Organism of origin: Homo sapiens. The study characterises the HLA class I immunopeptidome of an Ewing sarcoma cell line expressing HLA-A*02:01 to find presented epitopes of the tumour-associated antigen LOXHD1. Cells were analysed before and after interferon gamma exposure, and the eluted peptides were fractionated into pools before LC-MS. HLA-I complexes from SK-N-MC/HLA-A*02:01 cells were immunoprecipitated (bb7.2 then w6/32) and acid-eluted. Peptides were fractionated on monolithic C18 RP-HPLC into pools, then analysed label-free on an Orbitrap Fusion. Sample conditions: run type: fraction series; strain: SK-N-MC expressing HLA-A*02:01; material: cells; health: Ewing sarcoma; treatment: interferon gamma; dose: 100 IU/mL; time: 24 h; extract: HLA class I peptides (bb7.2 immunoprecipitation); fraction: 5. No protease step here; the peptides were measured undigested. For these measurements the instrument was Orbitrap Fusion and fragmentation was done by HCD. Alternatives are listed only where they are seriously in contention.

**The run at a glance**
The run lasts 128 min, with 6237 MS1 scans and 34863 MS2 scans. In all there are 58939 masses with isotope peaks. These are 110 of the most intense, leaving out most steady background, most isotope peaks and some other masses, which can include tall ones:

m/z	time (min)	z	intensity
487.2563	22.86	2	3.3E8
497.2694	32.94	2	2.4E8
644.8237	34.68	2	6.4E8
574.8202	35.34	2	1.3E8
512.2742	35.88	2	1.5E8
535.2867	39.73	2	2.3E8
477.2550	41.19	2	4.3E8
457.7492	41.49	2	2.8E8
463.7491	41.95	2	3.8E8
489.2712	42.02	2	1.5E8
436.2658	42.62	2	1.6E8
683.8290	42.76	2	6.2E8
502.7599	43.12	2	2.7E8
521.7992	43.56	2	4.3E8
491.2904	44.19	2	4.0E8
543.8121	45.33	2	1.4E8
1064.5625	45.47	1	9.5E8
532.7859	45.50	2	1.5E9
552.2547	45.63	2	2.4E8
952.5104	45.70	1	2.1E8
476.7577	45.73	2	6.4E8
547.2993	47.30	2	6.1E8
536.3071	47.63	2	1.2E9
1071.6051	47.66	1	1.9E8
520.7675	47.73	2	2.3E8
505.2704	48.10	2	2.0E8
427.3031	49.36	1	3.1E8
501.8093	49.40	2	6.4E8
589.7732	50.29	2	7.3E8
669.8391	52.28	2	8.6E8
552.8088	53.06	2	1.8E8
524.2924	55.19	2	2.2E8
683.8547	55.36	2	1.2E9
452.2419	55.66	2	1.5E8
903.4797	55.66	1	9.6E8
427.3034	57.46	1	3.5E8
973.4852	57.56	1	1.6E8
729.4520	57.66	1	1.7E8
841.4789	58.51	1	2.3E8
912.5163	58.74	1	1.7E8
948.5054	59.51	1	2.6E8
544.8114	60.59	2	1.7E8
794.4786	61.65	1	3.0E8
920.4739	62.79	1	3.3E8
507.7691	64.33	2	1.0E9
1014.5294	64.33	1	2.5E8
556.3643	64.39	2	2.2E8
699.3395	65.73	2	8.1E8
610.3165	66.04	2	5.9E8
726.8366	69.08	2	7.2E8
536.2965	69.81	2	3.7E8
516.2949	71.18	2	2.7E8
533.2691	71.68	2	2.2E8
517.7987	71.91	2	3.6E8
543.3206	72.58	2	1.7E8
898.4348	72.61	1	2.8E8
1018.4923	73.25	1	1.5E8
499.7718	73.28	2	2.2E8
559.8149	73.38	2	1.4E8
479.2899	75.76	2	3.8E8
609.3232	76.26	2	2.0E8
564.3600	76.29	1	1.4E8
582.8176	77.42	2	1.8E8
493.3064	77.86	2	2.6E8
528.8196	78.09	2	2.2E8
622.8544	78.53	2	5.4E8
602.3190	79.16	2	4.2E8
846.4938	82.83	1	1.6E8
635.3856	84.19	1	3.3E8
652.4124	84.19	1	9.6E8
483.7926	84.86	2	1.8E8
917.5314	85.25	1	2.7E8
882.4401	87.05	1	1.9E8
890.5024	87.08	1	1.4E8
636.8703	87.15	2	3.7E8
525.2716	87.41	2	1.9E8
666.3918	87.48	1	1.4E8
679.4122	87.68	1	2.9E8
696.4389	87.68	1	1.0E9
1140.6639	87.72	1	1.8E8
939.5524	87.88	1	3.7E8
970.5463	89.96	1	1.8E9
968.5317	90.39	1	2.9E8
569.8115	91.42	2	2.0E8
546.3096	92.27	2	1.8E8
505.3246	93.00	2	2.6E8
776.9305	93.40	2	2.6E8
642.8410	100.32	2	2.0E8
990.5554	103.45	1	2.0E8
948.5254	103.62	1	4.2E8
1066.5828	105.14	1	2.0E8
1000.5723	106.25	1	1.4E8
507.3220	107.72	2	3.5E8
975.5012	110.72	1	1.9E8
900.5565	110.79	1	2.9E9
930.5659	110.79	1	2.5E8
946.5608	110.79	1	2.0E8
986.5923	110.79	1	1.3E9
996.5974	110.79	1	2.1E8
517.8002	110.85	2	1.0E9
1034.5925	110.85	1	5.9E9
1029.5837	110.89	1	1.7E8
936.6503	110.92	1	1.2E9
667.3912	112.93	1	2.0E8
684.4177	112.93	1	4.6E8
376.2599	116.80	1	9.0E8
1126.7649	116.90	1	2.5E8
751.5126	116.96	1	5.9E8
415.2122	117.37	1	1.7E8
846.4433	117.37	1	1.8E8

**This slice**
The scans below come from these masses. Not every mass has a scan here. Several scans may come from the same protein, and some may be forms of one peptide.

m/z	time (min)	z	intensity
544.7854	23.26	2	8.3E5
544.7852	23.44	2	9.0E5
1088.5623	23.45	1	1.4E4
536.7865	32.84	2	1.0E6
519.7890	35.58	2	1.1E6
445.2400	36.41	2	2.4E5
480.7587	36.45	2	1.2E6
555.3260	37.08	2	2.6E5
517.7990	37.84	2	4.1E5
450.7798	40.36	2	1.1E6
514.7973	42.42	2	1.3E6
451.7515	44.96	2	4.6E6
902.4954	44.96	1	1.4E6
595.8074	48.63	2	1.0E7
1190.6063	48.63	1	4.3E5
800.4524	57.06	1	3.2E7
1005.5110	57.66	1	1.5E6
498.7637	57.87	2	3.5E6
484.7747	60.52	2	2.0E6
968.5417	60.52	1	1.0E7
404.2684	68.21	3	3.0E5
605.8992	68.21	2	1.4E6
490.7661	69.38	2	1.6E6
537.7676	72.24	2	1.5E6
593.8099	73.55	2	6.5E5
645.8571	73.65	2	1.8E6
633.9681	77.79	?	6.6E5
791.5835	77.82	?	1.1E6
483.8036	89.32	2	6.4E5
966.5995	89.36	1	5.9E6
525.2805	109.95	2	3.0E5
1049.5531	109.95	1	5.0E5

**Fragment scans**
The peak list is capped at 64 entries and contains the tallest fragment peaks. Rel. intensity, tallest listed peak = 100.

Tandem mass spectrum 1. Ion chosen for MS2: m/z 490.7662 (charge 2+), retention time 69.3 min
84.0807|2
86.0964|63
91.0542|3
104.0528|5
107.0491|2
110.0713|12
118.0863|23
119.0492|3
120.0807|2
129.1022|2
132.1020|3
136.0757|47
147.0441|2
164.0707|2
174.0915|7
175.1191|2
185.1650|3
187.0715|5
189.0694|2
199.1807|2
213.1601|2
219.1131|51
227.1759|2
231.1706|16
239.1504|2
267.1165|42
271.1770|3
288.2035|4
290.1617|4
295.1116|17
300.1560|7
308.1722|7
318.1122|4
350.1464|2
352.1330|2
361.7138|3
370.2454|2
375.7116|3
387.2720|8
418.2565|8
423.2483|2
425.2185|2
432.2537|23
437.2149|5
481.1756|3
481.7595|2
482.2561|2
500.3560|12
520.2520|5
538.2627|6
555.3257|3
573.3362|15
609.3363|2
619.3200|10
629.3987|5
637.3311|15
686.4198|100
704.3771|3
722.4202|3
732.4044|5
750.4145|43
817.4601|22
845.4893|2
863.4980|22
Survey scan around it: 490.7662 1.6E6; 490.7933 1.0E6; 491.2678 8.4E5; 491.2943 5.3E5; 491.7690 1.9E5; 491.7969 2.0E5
Top candidate: YMGELVRL
Match probability: 99%
Next best: none
Fragment ions: y1 = 132.10, y2 = 288.20, y3 = 387.27, y4 = 500.36, y5 = 629.40, y6 = 686.42, y7 = 817.46, b2 = 295.11, b3 = 352.13, b4 = 481.18, b7²⁺ = 425.22, y2-NH3 = 271.18, y3-NH3 = 370.25, a2 = 267.12, precursor-H2O²⁺ = 481.76, precursor-NH3²⁺ = 482.26, internal LV-CO = 185.17, internal GE = 187.07, internal MG = 189.07, internal LV = 213.16, internal GEL = 300.16, internal MGE = 318.11, imm. L/I = 86.10, imm. M = 104.05, imm. Y = 136.08

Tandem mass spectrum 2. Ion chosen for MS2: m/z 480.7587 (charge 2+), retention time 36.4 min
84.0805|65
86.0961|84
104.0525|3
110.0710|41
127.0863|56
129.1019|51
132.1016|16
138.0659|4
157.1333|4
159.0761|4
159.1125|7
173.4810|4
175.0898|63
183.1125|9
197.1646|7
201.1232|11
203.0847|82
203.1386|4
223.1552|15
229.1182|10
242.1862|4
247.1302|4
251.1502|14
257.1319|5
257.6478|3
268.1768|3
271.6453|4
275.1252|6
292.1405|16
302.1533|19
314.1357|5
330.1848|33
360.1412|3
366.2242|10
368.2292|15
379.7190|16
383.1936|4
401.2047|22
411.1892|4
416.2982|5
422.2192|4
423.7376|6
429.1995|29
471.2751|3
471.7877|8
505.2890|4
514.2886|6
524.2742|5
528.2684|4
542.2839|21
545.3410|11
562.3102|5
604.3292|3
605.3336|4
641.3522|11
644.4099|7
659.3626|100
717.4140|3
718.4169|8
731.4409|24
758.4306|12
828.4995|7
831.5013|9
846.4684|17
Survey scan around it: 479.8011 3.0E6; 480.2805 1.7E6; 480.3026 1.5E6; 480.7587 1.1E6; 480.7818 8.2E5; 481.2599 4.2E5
Top candidate: AMVPGHHIV
Match probability: 99%
Next best: none
Fragment ions: y3 = 368.23, y4 = 505.29, y5 = 562.31, y6 = 659.36, y6²⁺ = 330.18, y7 = 758.43, y7²⁺ = 379.72, b2 = 203.08, b3 = 302.15, b8²⁺ = 422.22, a2 = 175.09, internal HI-CO = 223.16, internal HH-CO = 247.13, internal HI = 251.15, internal HH = 275.13, internal PGH = 292.14, internal PGHH = 429.20, internal PGHHI = 542.28, imm. L/I = 86.10, imm. M = 104.05, imm. H = 110.07

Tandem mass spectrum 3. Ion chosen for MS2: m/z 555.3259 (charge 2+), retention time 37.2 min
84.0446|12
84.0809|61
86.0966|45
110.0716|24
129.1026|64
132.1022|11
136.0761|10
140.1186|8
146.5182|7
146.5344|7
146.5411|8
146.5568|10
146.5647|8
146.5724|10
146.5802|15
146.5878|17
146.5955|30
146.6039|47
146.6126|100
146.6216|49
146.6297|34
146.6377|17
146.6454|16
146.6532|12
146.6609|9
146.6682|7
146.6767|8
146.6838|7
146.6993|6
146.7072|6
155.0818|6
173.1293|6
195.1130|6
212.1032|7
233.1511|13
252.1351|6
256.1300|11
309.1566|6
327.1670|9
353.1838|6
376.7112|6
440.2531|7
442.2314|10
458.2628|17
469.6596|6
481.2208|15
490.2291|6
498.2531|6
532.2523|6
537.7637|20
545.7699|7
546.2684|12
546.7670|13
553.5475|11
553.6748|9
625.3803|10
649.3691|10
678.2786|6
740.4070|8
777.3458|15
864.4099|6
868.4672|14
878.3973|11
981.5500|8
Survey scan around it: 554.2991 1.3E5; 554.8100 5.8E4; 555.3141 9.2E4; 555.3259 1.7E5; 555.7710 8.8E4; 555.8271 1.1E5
Top candidate: KLQDLIHRS
Match probability: 90%
Next best: none
Fragment ions: y5 = 625.38, y6 = 740.41, y7 = 868.47, y8 = 981.55, imm. Q-NH3 = 84.04, imm. K-NH3 = 84.08, imm. L/I = 86.10, imm. H = 110.07

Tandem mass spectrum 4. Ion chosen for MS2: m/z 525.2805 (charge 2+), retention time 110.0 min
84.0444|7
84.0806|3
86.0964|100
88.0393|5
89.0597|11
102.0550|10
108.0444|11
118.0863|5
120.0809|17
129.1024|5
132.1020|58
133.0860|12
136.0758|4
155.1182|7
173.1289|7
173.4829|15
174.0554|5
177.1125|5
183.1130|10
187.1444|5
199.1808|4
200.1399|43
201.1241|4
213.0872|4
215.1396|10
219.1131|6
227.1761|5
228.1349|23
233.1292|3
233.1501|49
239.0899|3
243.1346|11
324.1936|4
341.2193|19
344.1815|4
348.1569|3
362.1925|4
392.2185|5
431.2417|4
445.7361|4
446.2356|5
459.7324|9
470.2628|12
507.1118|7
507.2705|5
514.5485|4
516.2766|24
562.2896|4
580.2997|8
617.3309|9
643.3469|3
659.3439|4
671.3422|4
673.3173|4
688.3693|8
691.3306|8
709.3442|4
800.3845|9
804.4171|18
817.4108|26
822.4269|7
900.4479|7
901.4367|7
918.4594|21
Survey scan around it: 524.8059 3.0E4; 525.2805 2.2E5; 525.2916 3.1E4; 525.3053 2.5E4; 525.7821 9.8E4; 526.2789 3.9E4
Top candidate: NLLEFAETL
Match probability: 99%
Next best: none
Fragment ions: y1 = 132.10, y2 = 233.15, y3 = 362.19, y5 = 580.30, y6 = 709.34, y7 = 822.43, b2 = 228.13, b3 = 341.22, b4 = 470.26, b5 = 617.33, b6 = 688.37, b7 = 817.41, b8 = 918.46, y2-H2O = 215.14, y3-H2O = 344.18, y5-H2O = 562.29, y6-H2O = 691.33, y7-H2O = 804.42, b3-NH3 = 324.19, b6-NH3 = 671.34, b7-NH3 = 800.38, b8-H2O = 900.45, b8-NH3 = 901.44, a2 = 200.14, precursor-H2O²⁺ = 516.28, internal LL-CO = 199.18, internal FA = 219.11, internal LL = 227.18, internal LE = 243.13, internal EFA = 348.16, imm. E-H2O = 84.04, imm. L/I = 86.10, imm. E = 102.06, imm. F = 120.08

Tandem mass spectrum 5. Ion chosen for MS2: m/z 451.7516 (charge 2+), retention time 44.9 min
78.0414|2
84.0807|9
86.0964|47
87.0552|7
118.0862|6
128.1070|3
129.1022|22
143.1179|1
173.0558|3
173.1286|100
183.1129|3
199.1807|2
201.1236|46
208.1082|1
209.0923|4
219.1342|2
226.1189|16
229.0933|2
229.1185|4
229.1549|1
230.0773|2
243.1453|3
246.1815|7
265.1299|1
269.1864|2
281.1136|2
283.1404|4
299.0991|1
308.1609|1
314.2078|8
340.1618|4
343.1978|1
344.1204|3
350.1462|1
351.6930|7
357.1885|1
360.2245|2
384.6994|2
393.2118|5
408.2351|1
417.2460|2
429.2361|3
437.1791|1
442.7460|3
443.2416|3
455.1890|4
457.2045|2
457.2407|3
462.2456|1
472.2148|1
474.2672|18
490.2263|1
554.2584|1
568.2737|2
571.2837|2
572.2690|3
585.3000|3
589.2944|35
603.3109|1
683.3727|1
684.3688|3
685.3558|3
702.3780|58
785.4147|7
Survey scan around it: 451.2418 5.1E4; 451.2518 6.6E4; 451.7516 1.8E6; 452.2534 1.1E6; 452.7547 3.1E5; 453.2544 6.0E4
Top candidate: SLLDGGNKV
Match probability: 99%
Next best: none
Fragment ions: y1 = 118.09, y2 = 246.18, y3 = 360.22, y4 = 417.25, y5 = 474.27, y6 = 589.29, y7 = 702.38, y7²⁺ = 351.69, y8²⁺ = 408.24, b2 = 201.12, b3 = 314.21, b4 = 429.24, b8 = 785.41, b8²⁺ = 393.21, y2-NH3 = 229.15, y3-NH3 = 343.20, y5-NH3 = 457.24, y6-H2O = 571.28, y6-NH3 = 572.27, y7-H2O = 684.37, y7-NH3 = 685.36, b2-H2O = 183.11, b8-NH3²⁺ = 384.70, a2 = 173.13, precursor-H2O²⁺ = 442.75, precursor-NH3²⁺ = 443.24, internal DG = 173.06, internal GGN = 229.09, internal LD = 229.12, internal DGG = 230.08, internal NK = 243.15, internal DGGN = 344.12, internal GGNK = 357.19, imm. K-NH3 = 84.08, imm. L/I = 86.10, imm. N = 87.06

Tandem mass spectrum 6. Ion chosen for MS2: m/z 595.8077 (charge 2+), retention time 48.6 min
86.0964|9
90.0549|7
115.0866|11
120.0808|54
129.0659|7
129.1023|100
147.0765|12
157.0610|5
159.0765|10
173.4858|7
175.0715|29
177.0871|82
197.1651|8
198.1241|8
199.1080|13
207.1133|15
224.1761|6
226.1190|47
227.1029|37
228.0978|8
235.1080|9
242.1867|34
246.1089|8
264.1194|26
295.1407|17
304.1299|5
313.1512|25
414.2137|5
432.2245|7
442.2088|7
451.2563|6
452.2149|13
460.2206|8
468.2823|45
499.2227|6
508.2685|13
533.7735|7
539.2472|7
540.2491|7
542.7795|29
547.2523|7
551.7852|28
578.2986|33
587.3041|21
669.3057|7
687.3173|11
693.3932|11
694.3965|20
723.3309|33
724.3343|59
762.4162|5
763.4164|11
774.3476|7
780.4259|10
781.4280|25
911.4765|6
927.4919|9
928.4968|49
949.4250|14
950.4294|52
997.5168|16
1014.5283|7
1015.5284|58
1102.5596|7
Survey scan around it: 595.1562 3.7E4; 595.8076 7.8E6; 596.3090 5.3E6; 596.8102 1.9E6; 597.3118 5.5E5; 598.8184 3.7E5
Top candidate: KLPEPQSFSSA
Match probability: 99%
Next best: none
Fragment ions: y1 = 90.05, y2 = 177.09, y3 = 264.12, y7 = 723.33, y9 = 949.43, b2 = 242.19, b4 = 468.28, b6 = 693.39, b7 = 780.43, b8 = 927.49, b9 = 1014.53, y2-H2O = 159.08, y3-H2O = 246.11, b2-H2O = 224.18, b4-NH3 = 451.26, b7-H2O = 762.42, internal PQS-H2O = 295.14, internal PQS = 313.15, internal PEPQ = 452.21, internal PQSF = 460.22, internal PEPQS = 539.25, internal PQSFS = 547.25, imm. L/I = 86.10, imm. F = 120.08

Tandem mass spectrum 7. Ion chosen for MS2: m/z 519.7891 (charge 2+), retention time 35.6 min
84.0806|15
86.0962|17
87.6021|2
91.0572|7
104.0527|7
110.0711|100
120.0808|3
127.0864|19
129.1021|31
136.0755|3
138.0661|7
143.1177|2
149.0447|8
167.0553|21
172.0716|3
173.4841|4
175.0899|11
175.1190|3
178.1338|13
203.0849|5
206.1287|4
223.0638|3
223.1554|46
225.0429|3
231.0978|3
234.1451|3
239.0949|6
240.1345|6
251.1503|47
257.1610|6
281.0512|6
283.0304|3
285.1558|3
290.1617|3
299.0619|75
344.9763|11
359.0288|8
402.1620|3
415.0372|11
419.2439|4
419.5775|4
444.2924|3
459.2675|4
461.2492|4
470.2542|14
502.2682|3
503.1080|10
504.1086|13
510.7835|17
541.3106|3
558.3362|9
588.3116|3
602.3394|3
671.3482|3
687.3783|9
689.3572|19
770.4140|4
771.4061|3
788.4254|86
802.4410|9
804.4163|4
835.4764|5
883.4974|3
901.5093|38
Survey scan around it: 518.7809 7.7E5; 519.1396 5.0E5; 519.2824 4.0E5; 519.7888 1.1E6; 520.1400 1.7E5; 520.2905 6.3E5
Top candidate: HLTENGIRV
Match probability: 99%
Next best: none
Fragment ions: y4 = 444.29, y5 = 558.34, y6 = 687.38, y7 = 788.43, y8 = 901.51, b2 = 251.15, b8²⁺ = 461.25, y2-NH3 = 257.16, y5-NH3 = 541.31, y7-H2O = 770.41, y7-NH3 = 771.41, y8-H2O = 883.50, a2 = 223.16, precursor-H2O²⁺ = 510.78, internal NG = 172.07, internal TE = 231.10, internal NGI = 285.16, internal TENG = 402.16, imm. L/I = 86.10, imm. H = 110.07

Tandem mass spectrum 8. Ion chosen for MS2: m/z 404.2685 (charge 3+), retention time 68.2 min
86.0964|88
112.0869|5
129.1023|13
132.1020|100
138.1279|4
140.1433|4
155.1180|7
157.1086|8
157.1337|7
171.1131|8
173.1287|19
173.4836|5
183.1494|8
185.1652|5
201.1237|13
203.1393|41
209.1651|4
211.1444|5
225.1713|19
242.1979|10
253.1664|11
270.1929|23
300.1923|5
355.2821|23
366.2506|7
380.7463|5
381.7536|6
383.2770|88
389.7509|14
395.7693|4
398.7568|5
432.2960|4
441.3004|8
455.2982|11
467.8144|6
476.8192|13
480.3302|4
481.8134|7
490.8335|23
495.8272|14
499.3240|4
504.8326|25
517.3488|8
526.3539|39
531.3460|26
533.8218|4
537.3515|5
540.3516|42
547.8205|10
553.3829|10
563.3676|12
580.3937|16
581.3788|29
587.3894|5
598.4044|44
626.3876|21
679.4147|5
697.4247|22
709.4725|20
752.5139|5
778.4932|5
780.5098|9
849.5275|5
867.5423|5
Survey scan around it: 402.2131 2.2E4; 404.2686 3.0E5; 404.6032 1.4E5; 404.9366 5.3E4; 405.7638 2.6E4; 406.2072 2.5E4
Top candidate: RLLPTKSLVAL
Match probability: 99%
Next best: none
Fragment ions: y1 = 132.10, y2 = 203.14, b2 = 270.19, b3 = 383.28, b4 = 480.33, b5 = 581.38, b6 = 709.47, b7²⁺ = 398.76, b8²⁺ = 455.30, b9²⁺ = 504.83, b10²⁺ = 540.35, b2-NH3 = 253.17, b3-NH3 = 366.25, b5-H2O = 563.37, b7-H2O = 778.49, b7-H2O²⁺ = 389.75, b9-H2O²⁺ = 495.83, b10-H2O²⁺ = 531.35, a2 = 242.20, a3 = 355.28, a5 = 553.38, internal VA = 171.11, internal SL-CO = 173.13, internal LP-CO = 183.15, internal SL = 201.12, internal LP = 211.14, internal SLV = 300.19, internal PTKSLV = 626.39, imm. L/I = 86.10, imm. R-NH3 = 112.09

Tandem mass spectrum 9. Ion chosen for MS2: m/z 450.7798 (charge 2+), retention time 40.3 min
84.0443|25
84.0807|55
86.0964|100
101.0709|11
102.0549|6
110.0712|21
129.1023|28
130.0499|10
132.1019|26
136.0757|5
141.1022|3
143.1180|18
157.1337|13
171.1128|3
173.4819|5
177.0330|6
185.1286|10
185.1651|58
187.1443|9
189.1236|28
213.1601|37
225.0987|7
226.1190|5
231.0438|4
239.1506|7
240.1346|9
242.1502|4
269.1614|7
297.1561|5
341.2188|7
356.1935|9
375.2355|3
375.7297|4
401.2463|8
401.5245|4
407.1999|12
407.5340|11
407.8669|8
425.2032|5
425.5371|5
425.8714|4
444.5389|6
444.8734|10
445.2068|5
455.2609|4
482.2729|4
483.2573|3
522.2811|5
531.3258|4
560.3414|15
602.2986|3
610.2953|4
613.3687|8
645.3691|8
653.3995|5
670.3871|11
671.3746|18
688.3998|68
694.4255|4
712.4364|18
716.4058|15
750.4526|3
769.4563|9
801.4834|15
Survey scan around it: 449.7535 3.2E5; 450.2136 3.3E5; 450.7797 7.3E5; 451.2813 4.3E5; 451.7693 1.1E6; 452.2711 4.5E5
Top candidate: VLQKGSVGL
Match probability: 99%
Next best: none
Fragment ions: y1 = 132.10, y2 = 189.12, y6 = 560.34, y7 = 688.40, y8 = 801.48, y8²⁺ = 401.25, b2 = 213.16, b3 = 341.22, b6 = 613.37, b7 = 712.44, b8 = 769.46, y2-H2O = 171.11, y7-H2O = 670.39, y7-NH3 = 671.37, b7-H2O = 694.43, a2 = 185.17, internal LQ = 242.15, imm. Q-NH3 = 84.04, imm. K-NH3 = 84.08, imm. L/I = 86.10, imm. Q = 101.07
Another precursor seems to contribute: ALANGVSRI (2+, m/z 450.77): b2 = 185.13, y3 = 375.24, y5 = 531.33, y6 = 645.37, y7 = 716.41

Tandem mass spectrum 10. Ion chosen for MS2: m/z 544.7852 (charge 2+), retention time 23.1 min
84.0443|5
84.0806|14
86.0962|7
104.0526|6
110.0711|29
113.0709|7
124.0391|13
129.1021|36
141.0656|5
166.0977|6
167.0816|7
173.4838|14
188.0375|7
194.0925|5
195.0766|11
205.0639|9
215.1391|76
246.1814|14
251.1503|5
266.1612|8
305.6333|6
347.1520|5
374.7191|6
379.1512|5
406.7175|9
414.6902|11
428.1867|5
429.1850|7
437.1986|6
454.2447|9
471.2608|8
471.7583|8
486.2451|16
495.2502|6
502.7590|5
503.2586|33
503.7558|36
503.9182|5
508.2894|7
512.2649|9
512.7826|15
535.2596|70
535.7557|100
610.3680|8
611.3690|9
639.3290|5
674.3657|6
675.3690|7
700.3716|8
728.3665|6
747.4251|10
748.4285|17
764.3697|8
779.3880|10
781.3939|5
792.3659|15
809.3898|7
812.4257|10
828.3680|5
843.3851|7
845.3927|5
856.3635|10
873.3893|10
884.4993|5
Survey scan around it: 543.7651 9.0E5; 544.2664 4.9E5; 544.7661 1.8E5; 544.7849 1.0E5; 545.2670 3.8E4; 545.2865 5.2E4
Top candidate: GM(+15.99)MKELHKV
Match probability: 90%
Next best: none
Fragment ions: y2 = 246.18, y7 = 884.50, b2 = 205.06, b7 = 843.39, b8²⁺ = 486.25, b2-CH4SO = 141.07, b7-CH4SO = 779.39, precursor-CH4SO²⁺ = 512.78, imm. E-H2O = 84.04, imm. K-NH3 = 84.08, imm. L/I = 86.10, imm. M = 104.05, imm. H = 110.07

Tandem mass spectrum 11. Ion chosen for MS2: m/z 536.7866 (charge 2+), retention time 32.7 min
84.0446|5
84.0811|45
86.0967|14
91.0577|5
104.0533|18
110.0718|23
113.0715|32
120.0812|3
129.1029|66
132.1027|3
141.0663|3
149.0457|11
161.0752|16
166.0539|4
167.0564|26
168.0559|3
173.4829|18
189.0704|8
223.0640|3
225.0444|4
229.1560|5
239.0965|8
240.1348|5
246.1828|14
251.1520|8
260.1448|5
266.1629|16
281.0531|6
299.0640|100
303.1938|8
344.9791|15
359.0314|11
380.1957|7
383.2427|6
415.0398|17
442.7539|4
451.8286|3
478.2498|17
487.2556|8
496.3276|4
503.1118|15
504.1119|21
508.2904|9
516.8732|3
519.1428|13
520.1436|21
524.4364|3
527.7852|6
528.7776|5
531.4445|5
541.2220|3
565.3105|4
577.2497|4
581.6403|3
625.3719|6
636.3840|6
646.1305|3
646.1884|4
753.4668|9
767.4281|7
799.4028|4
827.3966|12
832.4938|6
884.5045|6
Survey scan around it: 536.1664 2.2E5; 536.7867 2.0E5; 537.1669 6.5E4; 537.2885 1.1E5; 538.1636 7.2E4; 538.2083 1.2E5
Against scan 10, the neutral mass is about 16.00 Da lighter. Shared peaks include scan 10's y2 and y7. Shifted by that mass, divided by the ion's charge: that scan's b2 to 189.07, b7 to 827.40, b8²⁺ to 478.25.
Top candidate: GMMKELHKV
Match probability: 99%
Next best: none
Fragment ions: y2 = 246.18, y3 = 383.24, y4 = 496.33, y5 = 625.37, y6 = 753.47, y7 = 884.50, y7²⁺ = 442.75, b2 = 189.07, b5 = 577.25, b7 = 827.40, b8²⁺ = 478.25, y2-NH3 = 229.16, a2 = 161.08, a7 = 799.40, precursor-H2O²⁺ = 527.79, internal ELH = 380.20, internal KELH = 508.29, imm. E-H2O = 84.04, imm. K-NH3 = 84.08, imm. L/I = 86.10, imm. M = 104.05, imm. H = 110.07

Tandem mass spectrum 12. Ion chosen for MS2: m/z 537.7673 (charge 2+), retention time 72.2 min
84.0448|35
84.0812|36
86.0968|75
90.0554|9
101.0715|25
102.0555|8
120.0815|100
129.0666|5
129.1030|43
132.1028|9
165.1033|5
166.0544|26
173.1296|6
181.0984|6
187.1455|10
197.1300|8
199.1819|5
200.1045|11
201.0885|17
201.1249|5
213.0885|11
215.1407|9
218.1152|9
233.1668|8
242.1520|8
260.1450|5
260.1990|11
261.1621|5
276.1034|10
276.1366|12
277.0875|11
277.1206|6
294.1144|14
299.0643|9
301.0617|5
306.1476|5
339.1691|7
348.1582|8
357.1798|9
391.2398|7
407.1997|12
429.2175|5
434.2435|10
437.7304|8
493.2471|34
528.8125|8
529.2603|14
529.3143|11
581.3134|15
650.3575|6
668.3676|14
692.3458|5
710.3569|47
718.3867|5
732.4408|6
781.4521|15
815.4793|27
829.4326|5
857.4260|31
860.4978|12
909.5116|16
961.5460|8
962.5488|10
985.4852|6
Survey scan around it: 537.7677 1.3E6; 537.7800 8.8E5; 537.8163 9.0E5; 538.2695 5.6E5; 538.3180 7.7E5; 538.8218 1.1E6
Top candidate: KTGFFEFQA
Match probability: 99%
Next best: none
Fragment ions: y1 = 90.06, y2 = 218.12, b4 = 434.24, b5 = 581.31, b6 = 710.36, b7 = 857.43, b7²⁺ = 429.22, b8 = 985.49, b8²⁺ = 493.25, y2-H2O = 200.10, y2-NH3 = 201.09, y3-NH3 = 348.16, b6-H2O = 692.35, a7 = 829.43, precursor-NH3²⁺ = 529.26, internal TGF = 306.15, imm. E-H2O = 84.04, imm. K-NH3 = 84.08, imm. Q = 101.07, imm. E = 102.06, imm. F = 120.08
Another precursor seems to contribute: LTQDIIMKI (2+, m/z 537.82): y1 = 132.10, b2 = 215.14, y2 = 260.20, y3 = 391.24, y6 = 732.44, y7 = 860.50, y8 = 961.55

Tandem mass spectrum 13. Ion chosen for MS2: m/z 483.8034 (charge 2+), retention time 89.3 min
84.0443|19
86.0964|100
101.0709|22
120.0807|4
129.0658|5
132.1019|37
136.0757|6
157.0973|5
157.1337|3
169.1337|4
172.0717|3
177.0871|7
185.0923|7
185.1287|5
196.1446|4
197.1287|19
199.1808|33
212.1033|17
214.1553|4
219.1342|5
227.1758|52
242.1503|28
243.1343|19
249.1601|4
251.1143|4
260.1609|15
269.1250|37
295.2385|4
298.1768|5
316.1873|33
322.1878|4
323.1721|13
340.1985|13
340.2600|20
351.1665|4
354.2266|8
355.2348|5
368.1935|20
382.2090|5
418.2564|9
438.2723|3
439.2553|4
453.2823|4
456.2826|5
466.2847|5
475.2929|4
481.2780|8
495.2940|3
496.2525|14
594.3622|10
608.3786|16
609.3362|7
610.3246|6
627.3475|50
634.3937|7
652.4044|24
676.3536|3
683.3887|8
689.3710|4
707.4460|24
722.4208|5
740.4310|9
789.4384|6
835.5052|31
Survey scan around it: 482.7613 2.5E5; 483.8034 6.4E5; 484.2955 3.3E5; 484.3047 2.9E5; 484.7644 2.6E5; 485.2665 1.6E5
Top candidate: ILIPNGVQI
Match probability: 99%
Next best: none
Fragment ions: y1 = 132.10, y2 = 260.16, y6 = 627.35, y7 = 740.43, b2 = 227.18, b3 = 340.26, b6 = 608.38, b7 = 707.45, b8 = 835.51, y2-H2O = 242.15, y2-NH3 = 243.13, y6-NH3 = 610.32, a2 = 199.18, precursor-NH3²⁺ = 475.29, internal GV = 157.10, internal NG = 172.07, internal PN = 212.10, internal PNG = 269.13, internal PNGV = 368.19, internal IPNG = 382.21, internal LIPN = 438.27, internal PNGVQ = 496.25, imm. Q-NH3 = 84.04, imm. L/I = 86.10, imm. Q = 101.07

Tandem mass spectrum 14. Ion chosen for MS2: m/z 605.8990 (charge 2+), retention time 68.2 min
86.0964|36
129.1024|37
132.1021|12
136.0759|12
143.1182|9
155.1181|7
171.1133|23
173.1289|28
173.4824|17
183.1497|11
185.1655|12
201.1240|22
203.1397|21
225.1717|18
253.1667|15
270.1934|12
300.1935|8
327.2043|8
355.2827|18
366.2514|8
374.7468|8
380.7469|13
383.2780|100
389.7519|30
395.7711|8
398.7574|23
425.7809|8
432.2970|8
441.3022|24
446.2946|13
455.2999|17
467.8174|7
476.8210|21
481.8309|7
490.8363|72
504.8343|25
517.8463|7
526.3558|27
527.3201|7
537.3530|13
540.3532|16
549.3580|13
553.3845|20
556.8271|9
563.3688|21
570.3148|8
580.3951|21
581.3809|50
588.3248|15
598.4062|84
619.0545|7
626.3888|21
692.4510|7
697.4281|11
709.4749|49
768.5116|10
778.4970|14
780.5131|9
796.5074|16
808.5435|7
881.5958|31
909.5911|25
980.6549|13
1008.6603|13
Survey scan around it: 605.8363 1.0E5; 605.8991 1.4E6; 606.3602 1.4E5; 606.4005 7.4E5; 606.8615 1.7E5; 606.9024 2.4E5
The same neutral mass as scan 8, in a different charge state and at about the same time. Shared peaks include scan 8's b5, b6, b7²⁺, b8²⁺, b9²⁺, b10²⁺, y1 and y2.
Top candidate: RLLPTKSLVAL
Match probability: 99%
Next best: none
Fragment ions: y1 = 132.10, y2 = 203.14, b2 = 270.19, b3 = 383.28, b5 = 581.38, b6 = 709.47, b7 = 796.51, b7²⁺ = 398.76, b8 = 909.59, b8²⁺ = 455.30, b9 = 1008.66, b9²⁺ = 504.83, b10²⁺ = 540.35, b2-NH3 = 253.17, b3-NH3 = 366.25, b5-H2O = 563.37, b6-NH3 = 692.45, b7-H2O = 778.50, b7-H2O²⁺ = 389.75, b8-H2O²⁺ = 446.29, a3 = 355.28, a5 = 553.38, a7 = 768.51, a8 = 881.60, internal VA-CO = 143.12, internal VA = 171.11, internal SL-CO = 173.13, internal SL = 201.12, internal SLV = 300.19, internal PTK = 327.20, internal PTKSL = 527.32, internal PTKSLV = 626.39, imm. L/I = 86.10

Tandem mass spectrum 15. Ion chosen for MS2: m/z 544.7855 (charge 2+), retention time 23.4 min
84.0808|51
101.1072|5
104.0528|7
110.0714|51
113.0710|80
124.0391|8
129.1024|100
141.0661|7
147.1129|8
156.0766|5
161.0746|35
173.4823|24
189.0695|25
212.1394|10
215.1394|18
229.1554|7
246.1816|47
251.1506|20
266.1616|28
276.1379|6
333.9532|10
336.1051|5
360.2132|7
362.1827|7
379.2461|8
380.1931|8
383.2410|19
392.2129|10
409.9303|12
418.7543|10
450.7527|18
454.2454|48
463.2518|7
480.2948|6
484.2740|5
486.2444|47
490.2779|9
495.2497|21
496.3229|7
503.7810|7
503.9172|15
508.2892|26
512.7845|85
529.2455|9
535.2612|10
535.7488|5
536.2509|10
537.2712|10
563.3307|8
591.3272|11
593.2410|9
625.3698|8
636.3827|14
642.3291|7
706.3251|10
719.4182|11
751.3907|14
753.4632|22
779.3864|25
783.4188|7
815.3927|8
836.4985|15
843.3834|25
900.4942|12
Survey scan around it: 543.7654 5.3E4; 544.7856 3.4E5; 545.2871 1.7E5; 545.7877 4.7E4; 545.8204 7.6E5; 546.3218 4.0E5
The same precursor as scan 10 and at about the same time. A modification may sit on another residue here, which would move the fragments between the two sites. Recurring here: that scan's b7, b8²⁺ and y2.
Top candidate: GMM(+15.99)KELHKV
Match probability: 99%
Next best: none
Fragment ions: y2 = 246.18, y3 = 383.24, y4 = 496.32, y5 = 625.37, y6 = 753.46, y7 = 900.49, y7²⁺ = 450.75, b2 = 189.07, b3 = 336.11, b5 = 593.24, b6 = 706.33, b7 = 843.38, b8²⁺ = 486.24, y2-NH3 = 229.16, y7-CH4SO = 836.50, y7-CH4SO²⁺ = 418.75, b5-CH4SO = 529.25, b6-CH4SO = 642.33, b7-CH4SO = 779.39, a2 = 161.07, a7 = 815.39, precursor-CH4SO²⁺ = 512.78, internal ELH-H2O = 362.18, internal LHK = 379.25, internal ELH = 380.19, internal KELH = 508.29, imm. K-NH3 = 84.08, imm. K = 101.11, imm. M = 104.05, imm. H = 110.07

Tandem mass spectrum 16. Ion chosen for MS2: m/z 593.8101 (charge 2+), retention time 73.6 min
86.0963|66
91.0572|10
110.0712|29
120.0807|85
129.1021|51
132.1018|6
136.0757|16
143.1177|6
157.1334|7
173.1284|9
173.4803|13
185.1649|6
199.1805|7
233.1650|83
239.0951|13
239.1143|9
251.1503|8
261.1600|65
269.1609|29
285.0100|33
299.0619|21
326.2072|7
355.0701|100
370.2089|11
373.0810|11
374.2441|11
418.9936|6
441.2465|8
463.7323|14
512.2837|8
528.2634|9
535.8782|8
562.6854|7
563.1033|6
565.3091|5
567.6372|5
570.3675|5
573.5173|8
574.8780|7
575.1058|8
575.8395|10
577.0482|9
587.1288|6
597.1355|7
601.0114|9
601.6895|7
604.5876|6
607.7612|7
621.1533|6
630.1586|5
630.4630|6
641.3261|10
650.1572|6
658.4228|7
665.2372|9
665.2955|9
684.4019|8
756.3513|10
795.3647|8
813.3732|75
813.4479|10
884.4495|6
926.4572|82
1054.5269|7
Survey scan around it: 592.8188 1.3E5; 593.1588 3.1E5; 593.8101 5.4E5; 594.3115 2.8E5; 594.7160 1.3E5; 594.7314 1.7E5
Top candidate: FLIGDEAATHL
Match probability: 99%
Next best: none
Fragment ions: y1 = 132.10, y2 = 269.16, y3 = 370.21, y4 = 441.25, y5 = 512.28, y6 = 641.33, y7 = 756.35, y8 = 813.37, y9 = 926.46, y9²⁺ = 463.73, b2 = 261.16, b3 = 374.24, b10²⁺ = 528.26, y2-H2O = 251.15, y8-H2O = 795.36, a2 = 233.17, internal TH = 239.11, imm. L/I = 86.10, imm. H = 110.07, imm. F = 120.08

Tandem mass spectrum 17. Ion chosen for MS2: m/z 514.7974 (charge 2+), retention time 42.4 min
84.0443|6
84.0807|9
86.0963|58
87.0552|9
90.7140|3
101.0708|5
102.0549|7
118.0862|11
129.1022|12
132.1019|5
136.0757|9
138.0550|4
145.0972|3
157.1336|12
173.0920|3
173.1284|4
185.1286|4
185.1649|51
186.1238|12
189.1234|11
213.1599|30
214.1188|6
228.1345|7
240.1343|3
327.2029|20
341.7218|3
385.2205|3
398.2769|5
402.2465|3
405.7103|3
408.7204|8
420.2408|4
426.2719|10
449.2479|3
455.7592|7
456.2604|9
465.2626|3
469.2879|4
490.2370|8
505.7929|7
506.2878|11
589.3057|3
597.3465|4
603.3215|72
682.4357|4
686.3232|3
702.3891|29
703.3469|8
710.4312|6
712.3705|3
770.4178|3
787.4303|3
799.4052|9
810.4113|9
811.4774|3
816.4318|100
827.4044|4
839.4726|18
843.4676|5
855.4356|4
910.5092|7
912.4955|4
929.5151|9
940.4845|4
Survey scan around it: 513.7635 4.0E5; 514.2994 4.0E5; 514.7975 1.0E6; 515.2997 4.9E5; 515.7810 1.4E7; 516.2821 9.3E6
Top candidate: VLNVSNNRL
Match probability: 99%
Next best: none
Fragment ions: y1 = 132.10, y3 = 402.25, y5 = 603.32, y6 = 702.39, y7 = 816.43, y7²⁺ = 408.72, y8 = 929.52, y8²⁺ = 465.26, b2 = 213.16, b3 = 327.20, b4 = 426.27, b8²⁺ = 449.25, y3-NH3 = 385.22, y7-NH3 = 799.41, y8-NH3 = 912.50, y8-H2O²⁺ = 456.26, a2 = 185.16, a4 = 398.28, precursor-H2O²⁺ = 505.79, precursor-NH3²⁺ = 506.29, internal NV-CO = 186.12, internal NV = 214.12, internal LN = 228.13, imm. L/I = 86.10, imm. N = 87.06

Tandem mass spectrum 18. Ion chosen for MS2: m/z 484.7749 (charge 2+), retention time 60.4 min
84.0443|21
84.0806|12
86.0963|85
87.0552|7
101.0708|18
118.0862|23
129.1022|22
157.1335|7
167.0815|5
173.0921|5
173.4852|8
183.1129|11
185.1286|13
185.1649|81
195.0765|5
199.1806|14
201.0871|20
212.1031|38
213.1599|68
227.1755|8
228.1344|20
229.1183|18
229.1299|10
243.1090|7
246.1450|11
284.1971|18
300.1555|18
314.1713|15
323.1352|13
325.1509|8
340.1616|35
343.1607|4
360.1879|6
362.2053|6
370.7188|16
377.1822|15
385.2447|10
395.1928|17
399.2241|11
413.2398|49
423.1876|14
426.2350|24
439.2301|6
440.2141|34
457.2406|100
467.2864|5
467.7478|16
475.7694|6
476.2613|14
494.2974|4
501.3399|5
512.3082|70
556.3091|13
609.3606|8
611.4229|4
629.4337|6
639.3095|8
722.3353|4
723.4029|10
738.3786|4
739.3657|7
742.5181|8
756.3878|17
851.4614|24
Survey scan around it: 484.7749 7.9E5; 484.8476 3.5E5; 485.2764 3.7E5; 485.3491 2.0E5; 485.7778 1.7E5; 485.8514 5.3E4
Top candidate: VLAEVPNQV
Match probability: 99%
Next best: none
Fragment ions: y1 = 118.09, y2 = 246.15, y3 = 360.19, y4 = 457.24, y5 = 556.31, y7 = 756.39, b2 = 213.16, b3 = 284.20, b4 = 413.24, b5 = 512.31, b6 = 609.36, b7 = 723.40, b8 = 851.46, y2-H2O = 228.13, y2-NH3 = 229.12, y3-NH3 = 343.16, y4-H2O = 439.23, y4-NH3 = 440.21, y7-H2O = 738.38, y7-NH3 = 739.37, b5-H2O = 494.30, a2 = 185.16, a4 = 385.24, precursor-H2O²⁺ = 475.77, precursor-NH3²⁺ = 476.26, internal LA-CO = 157.13, internal AE-CO = 173.09, internal LA = 185.13, internal AE = 201.09, internal PN = 212.10, internal NQ = 243.11, internal AEV = 300.16, internal LAE = 314.17, internal PNQ = 340.16, imm. E-H2O = 84.04, imm. L/I = 86.10, imm. N = 87.06, imm. Q = 101.07

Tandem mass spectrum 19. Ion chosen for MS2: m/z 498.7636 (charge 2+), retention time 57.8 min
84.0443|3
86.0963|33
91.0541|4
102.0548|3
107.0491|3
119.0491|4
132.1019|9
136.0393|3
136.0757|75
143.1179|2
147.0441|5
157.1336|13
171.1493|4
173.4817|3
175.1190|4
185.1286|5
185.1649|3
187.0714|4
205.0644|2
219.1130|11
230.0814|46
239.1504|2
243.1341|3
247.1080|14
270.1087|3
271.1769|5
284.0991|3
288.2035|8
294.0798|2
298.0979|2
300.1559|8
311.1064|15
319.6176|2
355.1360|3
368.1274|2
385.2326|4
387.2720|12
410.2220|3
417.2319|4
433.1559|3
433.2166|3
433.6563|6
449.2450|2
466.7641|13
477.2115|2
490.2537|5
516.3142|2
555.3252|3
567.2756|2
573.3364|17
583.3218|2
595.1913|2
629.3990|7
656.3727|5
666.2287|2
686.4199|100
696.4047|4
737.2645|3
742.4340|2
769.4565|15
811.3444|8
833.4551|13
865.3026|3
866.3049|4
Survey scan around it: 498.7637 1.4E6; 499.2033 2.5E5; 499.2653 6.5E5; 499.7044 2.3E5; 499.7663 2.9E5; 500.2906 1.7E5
Compared with scan 1, the neutral mass is about 15.99 Da heavier. The peaks in common include that scan's y1, y2, y3, y5 and y6. Moved by the same mass, divided by the ion's charge: that scan's b2 to 311.11, b3 to 368.13, b7²⁺ to 433.22, y7 to 833.46.
Top candidate: YM(+15.99)GELVRL
Match probability: 99%
Next best: none
Fragment ions: y1 = 132.10, y2 = 288.20, y3 = 387.27, y5 = 629.40, y6 = 686.42, y7 = 833.46, y7²⁺ = 417.23, b2 = 311.11, b3 = 368.13, b7²⁺ = 433.22, y2-NH3 = 271.18, y7-CH4SO = 769.46, y7-CH4SO²⁺ = 385.23, b2-CH4SO = 247.11, precursor-CH4SO²⁺ = 466.76, precursor-NH3²⁺ = 490.25, internal GE = 187.07, internal M(+15.99)G = 205.06, internal EL = 243.13, internal GEL = 300.16, imm. E-H2O = 84.04, imm. L/I = 86.10, imm. E = 102.05, imm. Y = 136.08

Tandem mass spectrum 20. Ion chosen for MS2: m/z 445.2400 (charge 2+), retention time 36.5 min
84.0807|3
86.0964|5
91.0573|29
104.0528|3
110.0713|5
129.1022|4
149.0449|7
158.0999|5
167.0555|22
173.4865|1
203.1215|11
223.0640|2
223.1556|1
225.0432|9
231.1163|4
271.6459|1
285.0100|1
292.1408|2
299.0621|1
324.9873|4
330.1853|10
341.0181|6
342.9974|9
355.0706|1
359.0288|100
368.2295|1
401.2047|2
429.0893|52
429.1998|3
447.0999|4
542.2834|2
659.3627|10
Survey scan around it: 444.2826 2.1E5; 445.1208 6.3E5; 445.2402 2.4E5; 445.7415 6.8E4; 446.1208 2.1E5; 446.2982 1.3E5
Top candidate: MVPGHHIV
Match probability: 45%
Next best: none
Fragment ions: y3 = 368.23, y6 = 659.36, y6²⁺ = 330.19, b2 = 231.12, a2 = 203.12, imm. L/I = 86.10, imm. M = 104.05, imm. H = 110.07

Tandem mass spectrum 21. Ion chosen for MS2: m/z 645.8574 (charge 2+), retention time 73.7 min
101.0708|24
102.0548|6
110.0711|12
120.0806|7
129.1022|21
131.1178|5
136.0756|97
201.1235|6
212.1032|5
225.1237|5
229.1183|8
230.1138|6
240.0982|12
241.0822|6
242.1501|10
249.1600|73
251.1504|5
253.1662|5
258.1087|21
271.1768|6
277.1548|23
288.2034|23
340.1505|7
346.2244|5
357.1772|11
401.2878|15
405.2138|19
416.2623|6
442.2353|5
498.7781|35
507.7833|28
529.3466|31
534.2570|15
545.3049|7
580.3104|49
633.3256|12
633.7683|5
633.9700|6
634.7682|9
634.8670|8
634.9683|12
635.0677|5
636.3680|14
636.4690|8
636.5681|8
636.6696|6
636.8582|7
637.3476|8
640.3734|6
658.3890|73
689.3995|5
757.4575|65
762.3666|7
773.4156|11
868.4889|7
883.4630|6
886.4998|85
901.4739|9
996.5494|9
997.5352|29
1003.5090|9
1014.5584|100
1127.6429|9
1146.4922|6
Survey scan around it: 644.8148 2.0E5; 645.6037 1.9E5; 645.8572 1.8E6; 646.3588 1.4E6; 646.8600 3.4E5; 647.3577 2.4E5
Top candidate: YLQEVEQLRL
Match probability: 99%
Next best: none
Fragment ions: y2 = 288.20, y3 = 401.29, y4 = 529.35, y5 = 658.39, y6 = 757.46, y7 = 886.50, y8 = 1014.56, y8²⁺ = 507.78, y9 = 1127.64, b2 = 277.15, b3 = 405.21, b4 = 534.26, b5 = 633.33, b6 = 762.37, b8 = 1003.51, b9²⁺ = 580.31, y2-NH3 = 271.18, y5-H2O = 640.37, y7-H2O = 868.49, y8-H2O = 996.55, y8-NH3 = 997.54, y8-H2O²⁺ = 498.78, a2 = 249.16, precursor-H2O²⁺ = 636.86, precursor-NH3²⁺ = 637.35, internal EV-CO = 201.12, internal EV = 229.12, internal QE-CO = 230.11, internal QE-H2O = 240.10, internal LQ = 242.15, internal QE = 258.11, internal QEV = 357.18, imm. Q = 101.07, imm. E = 102.05, imm. Y = 136.08

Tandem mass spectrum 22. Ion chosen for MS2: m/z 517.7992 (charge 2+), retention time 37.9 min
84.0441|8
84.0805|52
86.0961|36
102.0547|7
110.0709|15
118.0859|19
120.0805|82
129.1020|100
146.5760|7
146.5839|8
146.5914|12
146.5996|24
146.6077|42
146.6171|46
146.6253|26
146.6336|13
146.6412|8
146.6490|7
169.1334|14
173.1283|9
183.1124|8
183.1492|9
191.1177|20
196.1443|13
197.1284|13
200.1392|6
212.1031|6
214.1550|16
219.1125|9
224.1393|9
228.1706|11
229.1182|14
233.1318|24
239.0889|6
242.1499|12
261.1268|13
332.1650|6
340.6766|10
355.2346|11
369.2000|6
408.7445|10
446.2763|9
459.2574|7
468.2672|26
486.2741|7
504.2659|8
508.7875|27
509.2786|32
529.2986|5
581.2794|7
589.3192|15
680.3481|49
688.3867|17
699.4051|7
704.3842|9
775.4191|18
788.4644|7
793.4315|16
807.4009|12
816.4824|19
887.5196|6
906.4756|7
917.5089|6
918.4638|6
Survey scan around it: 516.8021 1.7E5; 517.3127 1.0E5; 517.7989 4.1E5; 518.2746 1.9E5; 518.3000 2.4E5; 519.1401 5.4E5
Top candidate: FAKVKVDEV
Match probability: 99%
Next best: none
Fragment ions: y1 = 118.09, y5 = 589.32, y6 = 688.39, y7 = 816.48, y7²⁺ = 408.74, y8 = 887.52, b2 = 219.11, b4 = 446.28, b7 = 788.46, b8 = 917.51, b8²⁺ = 459.26, y2-H2O = 229.12, a2 = 191.12, precursor-H2O²⁺ = 508.79, precursor-NH3²⁺ = 509.28, imm. E-H2O = 84.04, imm. K-NH3 = 84.08, imm. E = 102.05, imm. F = 120.08

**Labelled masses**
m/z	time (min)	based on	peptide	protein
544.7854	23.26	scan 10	GM(+15.99)MKELHKV	HERC6
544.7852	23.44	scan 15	GMM(+15.99)KELHKV	HERC6
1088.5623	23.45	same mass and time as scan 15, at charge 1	GMM(+15.99)KELHKV	HERC6
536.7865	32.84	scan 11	GMMKELHKV	HERC6
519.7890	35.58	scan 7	HLTENGIRV	LARS1
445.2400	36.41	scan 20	MVPGHHIV (only a guess)	NAA38, if the peptide is right
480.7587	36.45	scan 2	AMVPGHHIV	NAA38
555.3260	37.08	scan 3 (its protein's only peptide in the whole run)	KLQDLIHRS	MTMR14 (rests on one peptide)
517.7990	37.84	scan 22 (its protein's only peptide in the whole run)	FAKVKVDEV	Hemoglobin fetal subunit beta (P02081) of Bos taurus (or a close relative), a contaminant (rests on one peptide)
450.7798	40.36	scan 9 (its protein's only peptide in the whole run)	VLQKGSVGL	RAD54L (rests on one peptide)
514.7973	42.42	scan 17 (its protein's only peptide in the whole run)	VLNVSNNRL	LRRC61 (rests on one peptide)
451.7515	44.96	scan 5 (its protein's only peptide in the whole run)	SLLDGGNKV	AGRN (rests on one peptide)
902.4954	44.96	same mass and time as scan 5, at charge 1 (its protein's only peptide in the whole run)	SLLDGGNKV	AGRN (rests on one peptide)
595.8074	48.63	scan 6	KLPEPQSFSSA	SPART
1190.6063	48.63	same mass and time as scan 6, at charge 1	KLPEPQSFSSA	SPART
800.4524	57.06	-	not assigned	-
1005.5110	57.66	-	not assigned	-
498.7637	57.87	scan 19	YM(+15.99)GELVRL	HK2 (or a close relative)
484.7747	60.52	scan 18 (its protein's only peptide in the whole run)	VLAEVPNQV	CPNE4 (rests on one peptide)
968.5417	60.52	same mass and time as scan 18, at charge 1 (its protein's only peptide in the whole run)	VLAEVPNQV	CPNE4 (rests on one peptide)
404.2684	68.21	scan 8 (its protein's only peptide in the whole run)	RLLPTKSLVAL	FBXO34 (rests on one peptide)
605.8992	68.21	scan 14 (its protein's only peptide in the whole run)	RLLPTKSLVAL	FBXO34 (rests on one peptide)
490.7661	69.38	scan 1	YMGELVRL	HK2 (or a close relative)
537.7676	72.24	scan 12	KTGFFEFQA	LARS1
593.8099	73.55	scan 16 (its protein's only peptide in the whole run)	FLIGDEAATHL	MPI (rests on one peptide)
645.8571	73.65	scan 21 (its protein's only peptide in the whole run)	YLQEVEQLRL	FXR2 (rests on one peptide)
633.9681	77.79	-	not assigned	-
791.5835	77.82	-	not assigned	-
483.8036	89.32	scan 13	ILIPNGVQI	SPART
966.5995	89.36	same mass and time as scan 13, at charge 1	ILIPNGVQI	SPART
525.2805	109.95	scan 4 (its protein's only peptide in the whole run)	NLLEFAETL	MYB (rests on one peptide)
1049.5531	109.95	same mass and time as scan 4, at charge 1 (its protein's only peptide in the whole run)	NLLEFAETL	MYB (rests on one peptide)

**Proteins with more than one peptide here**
- Scans 6 and 13: 2 peptides of Spartin (SPART, Q8N0X7). These scans cover residues 125-135 and 222-230 of its 666 residues.
- Scans 7 and 12: 2 peptides of Leucine--tRNA ligase, cytoplasmic (LARS1, Q9P2J5). These scans cover residues 822-830 and 1157-1165 of its 1176 residues.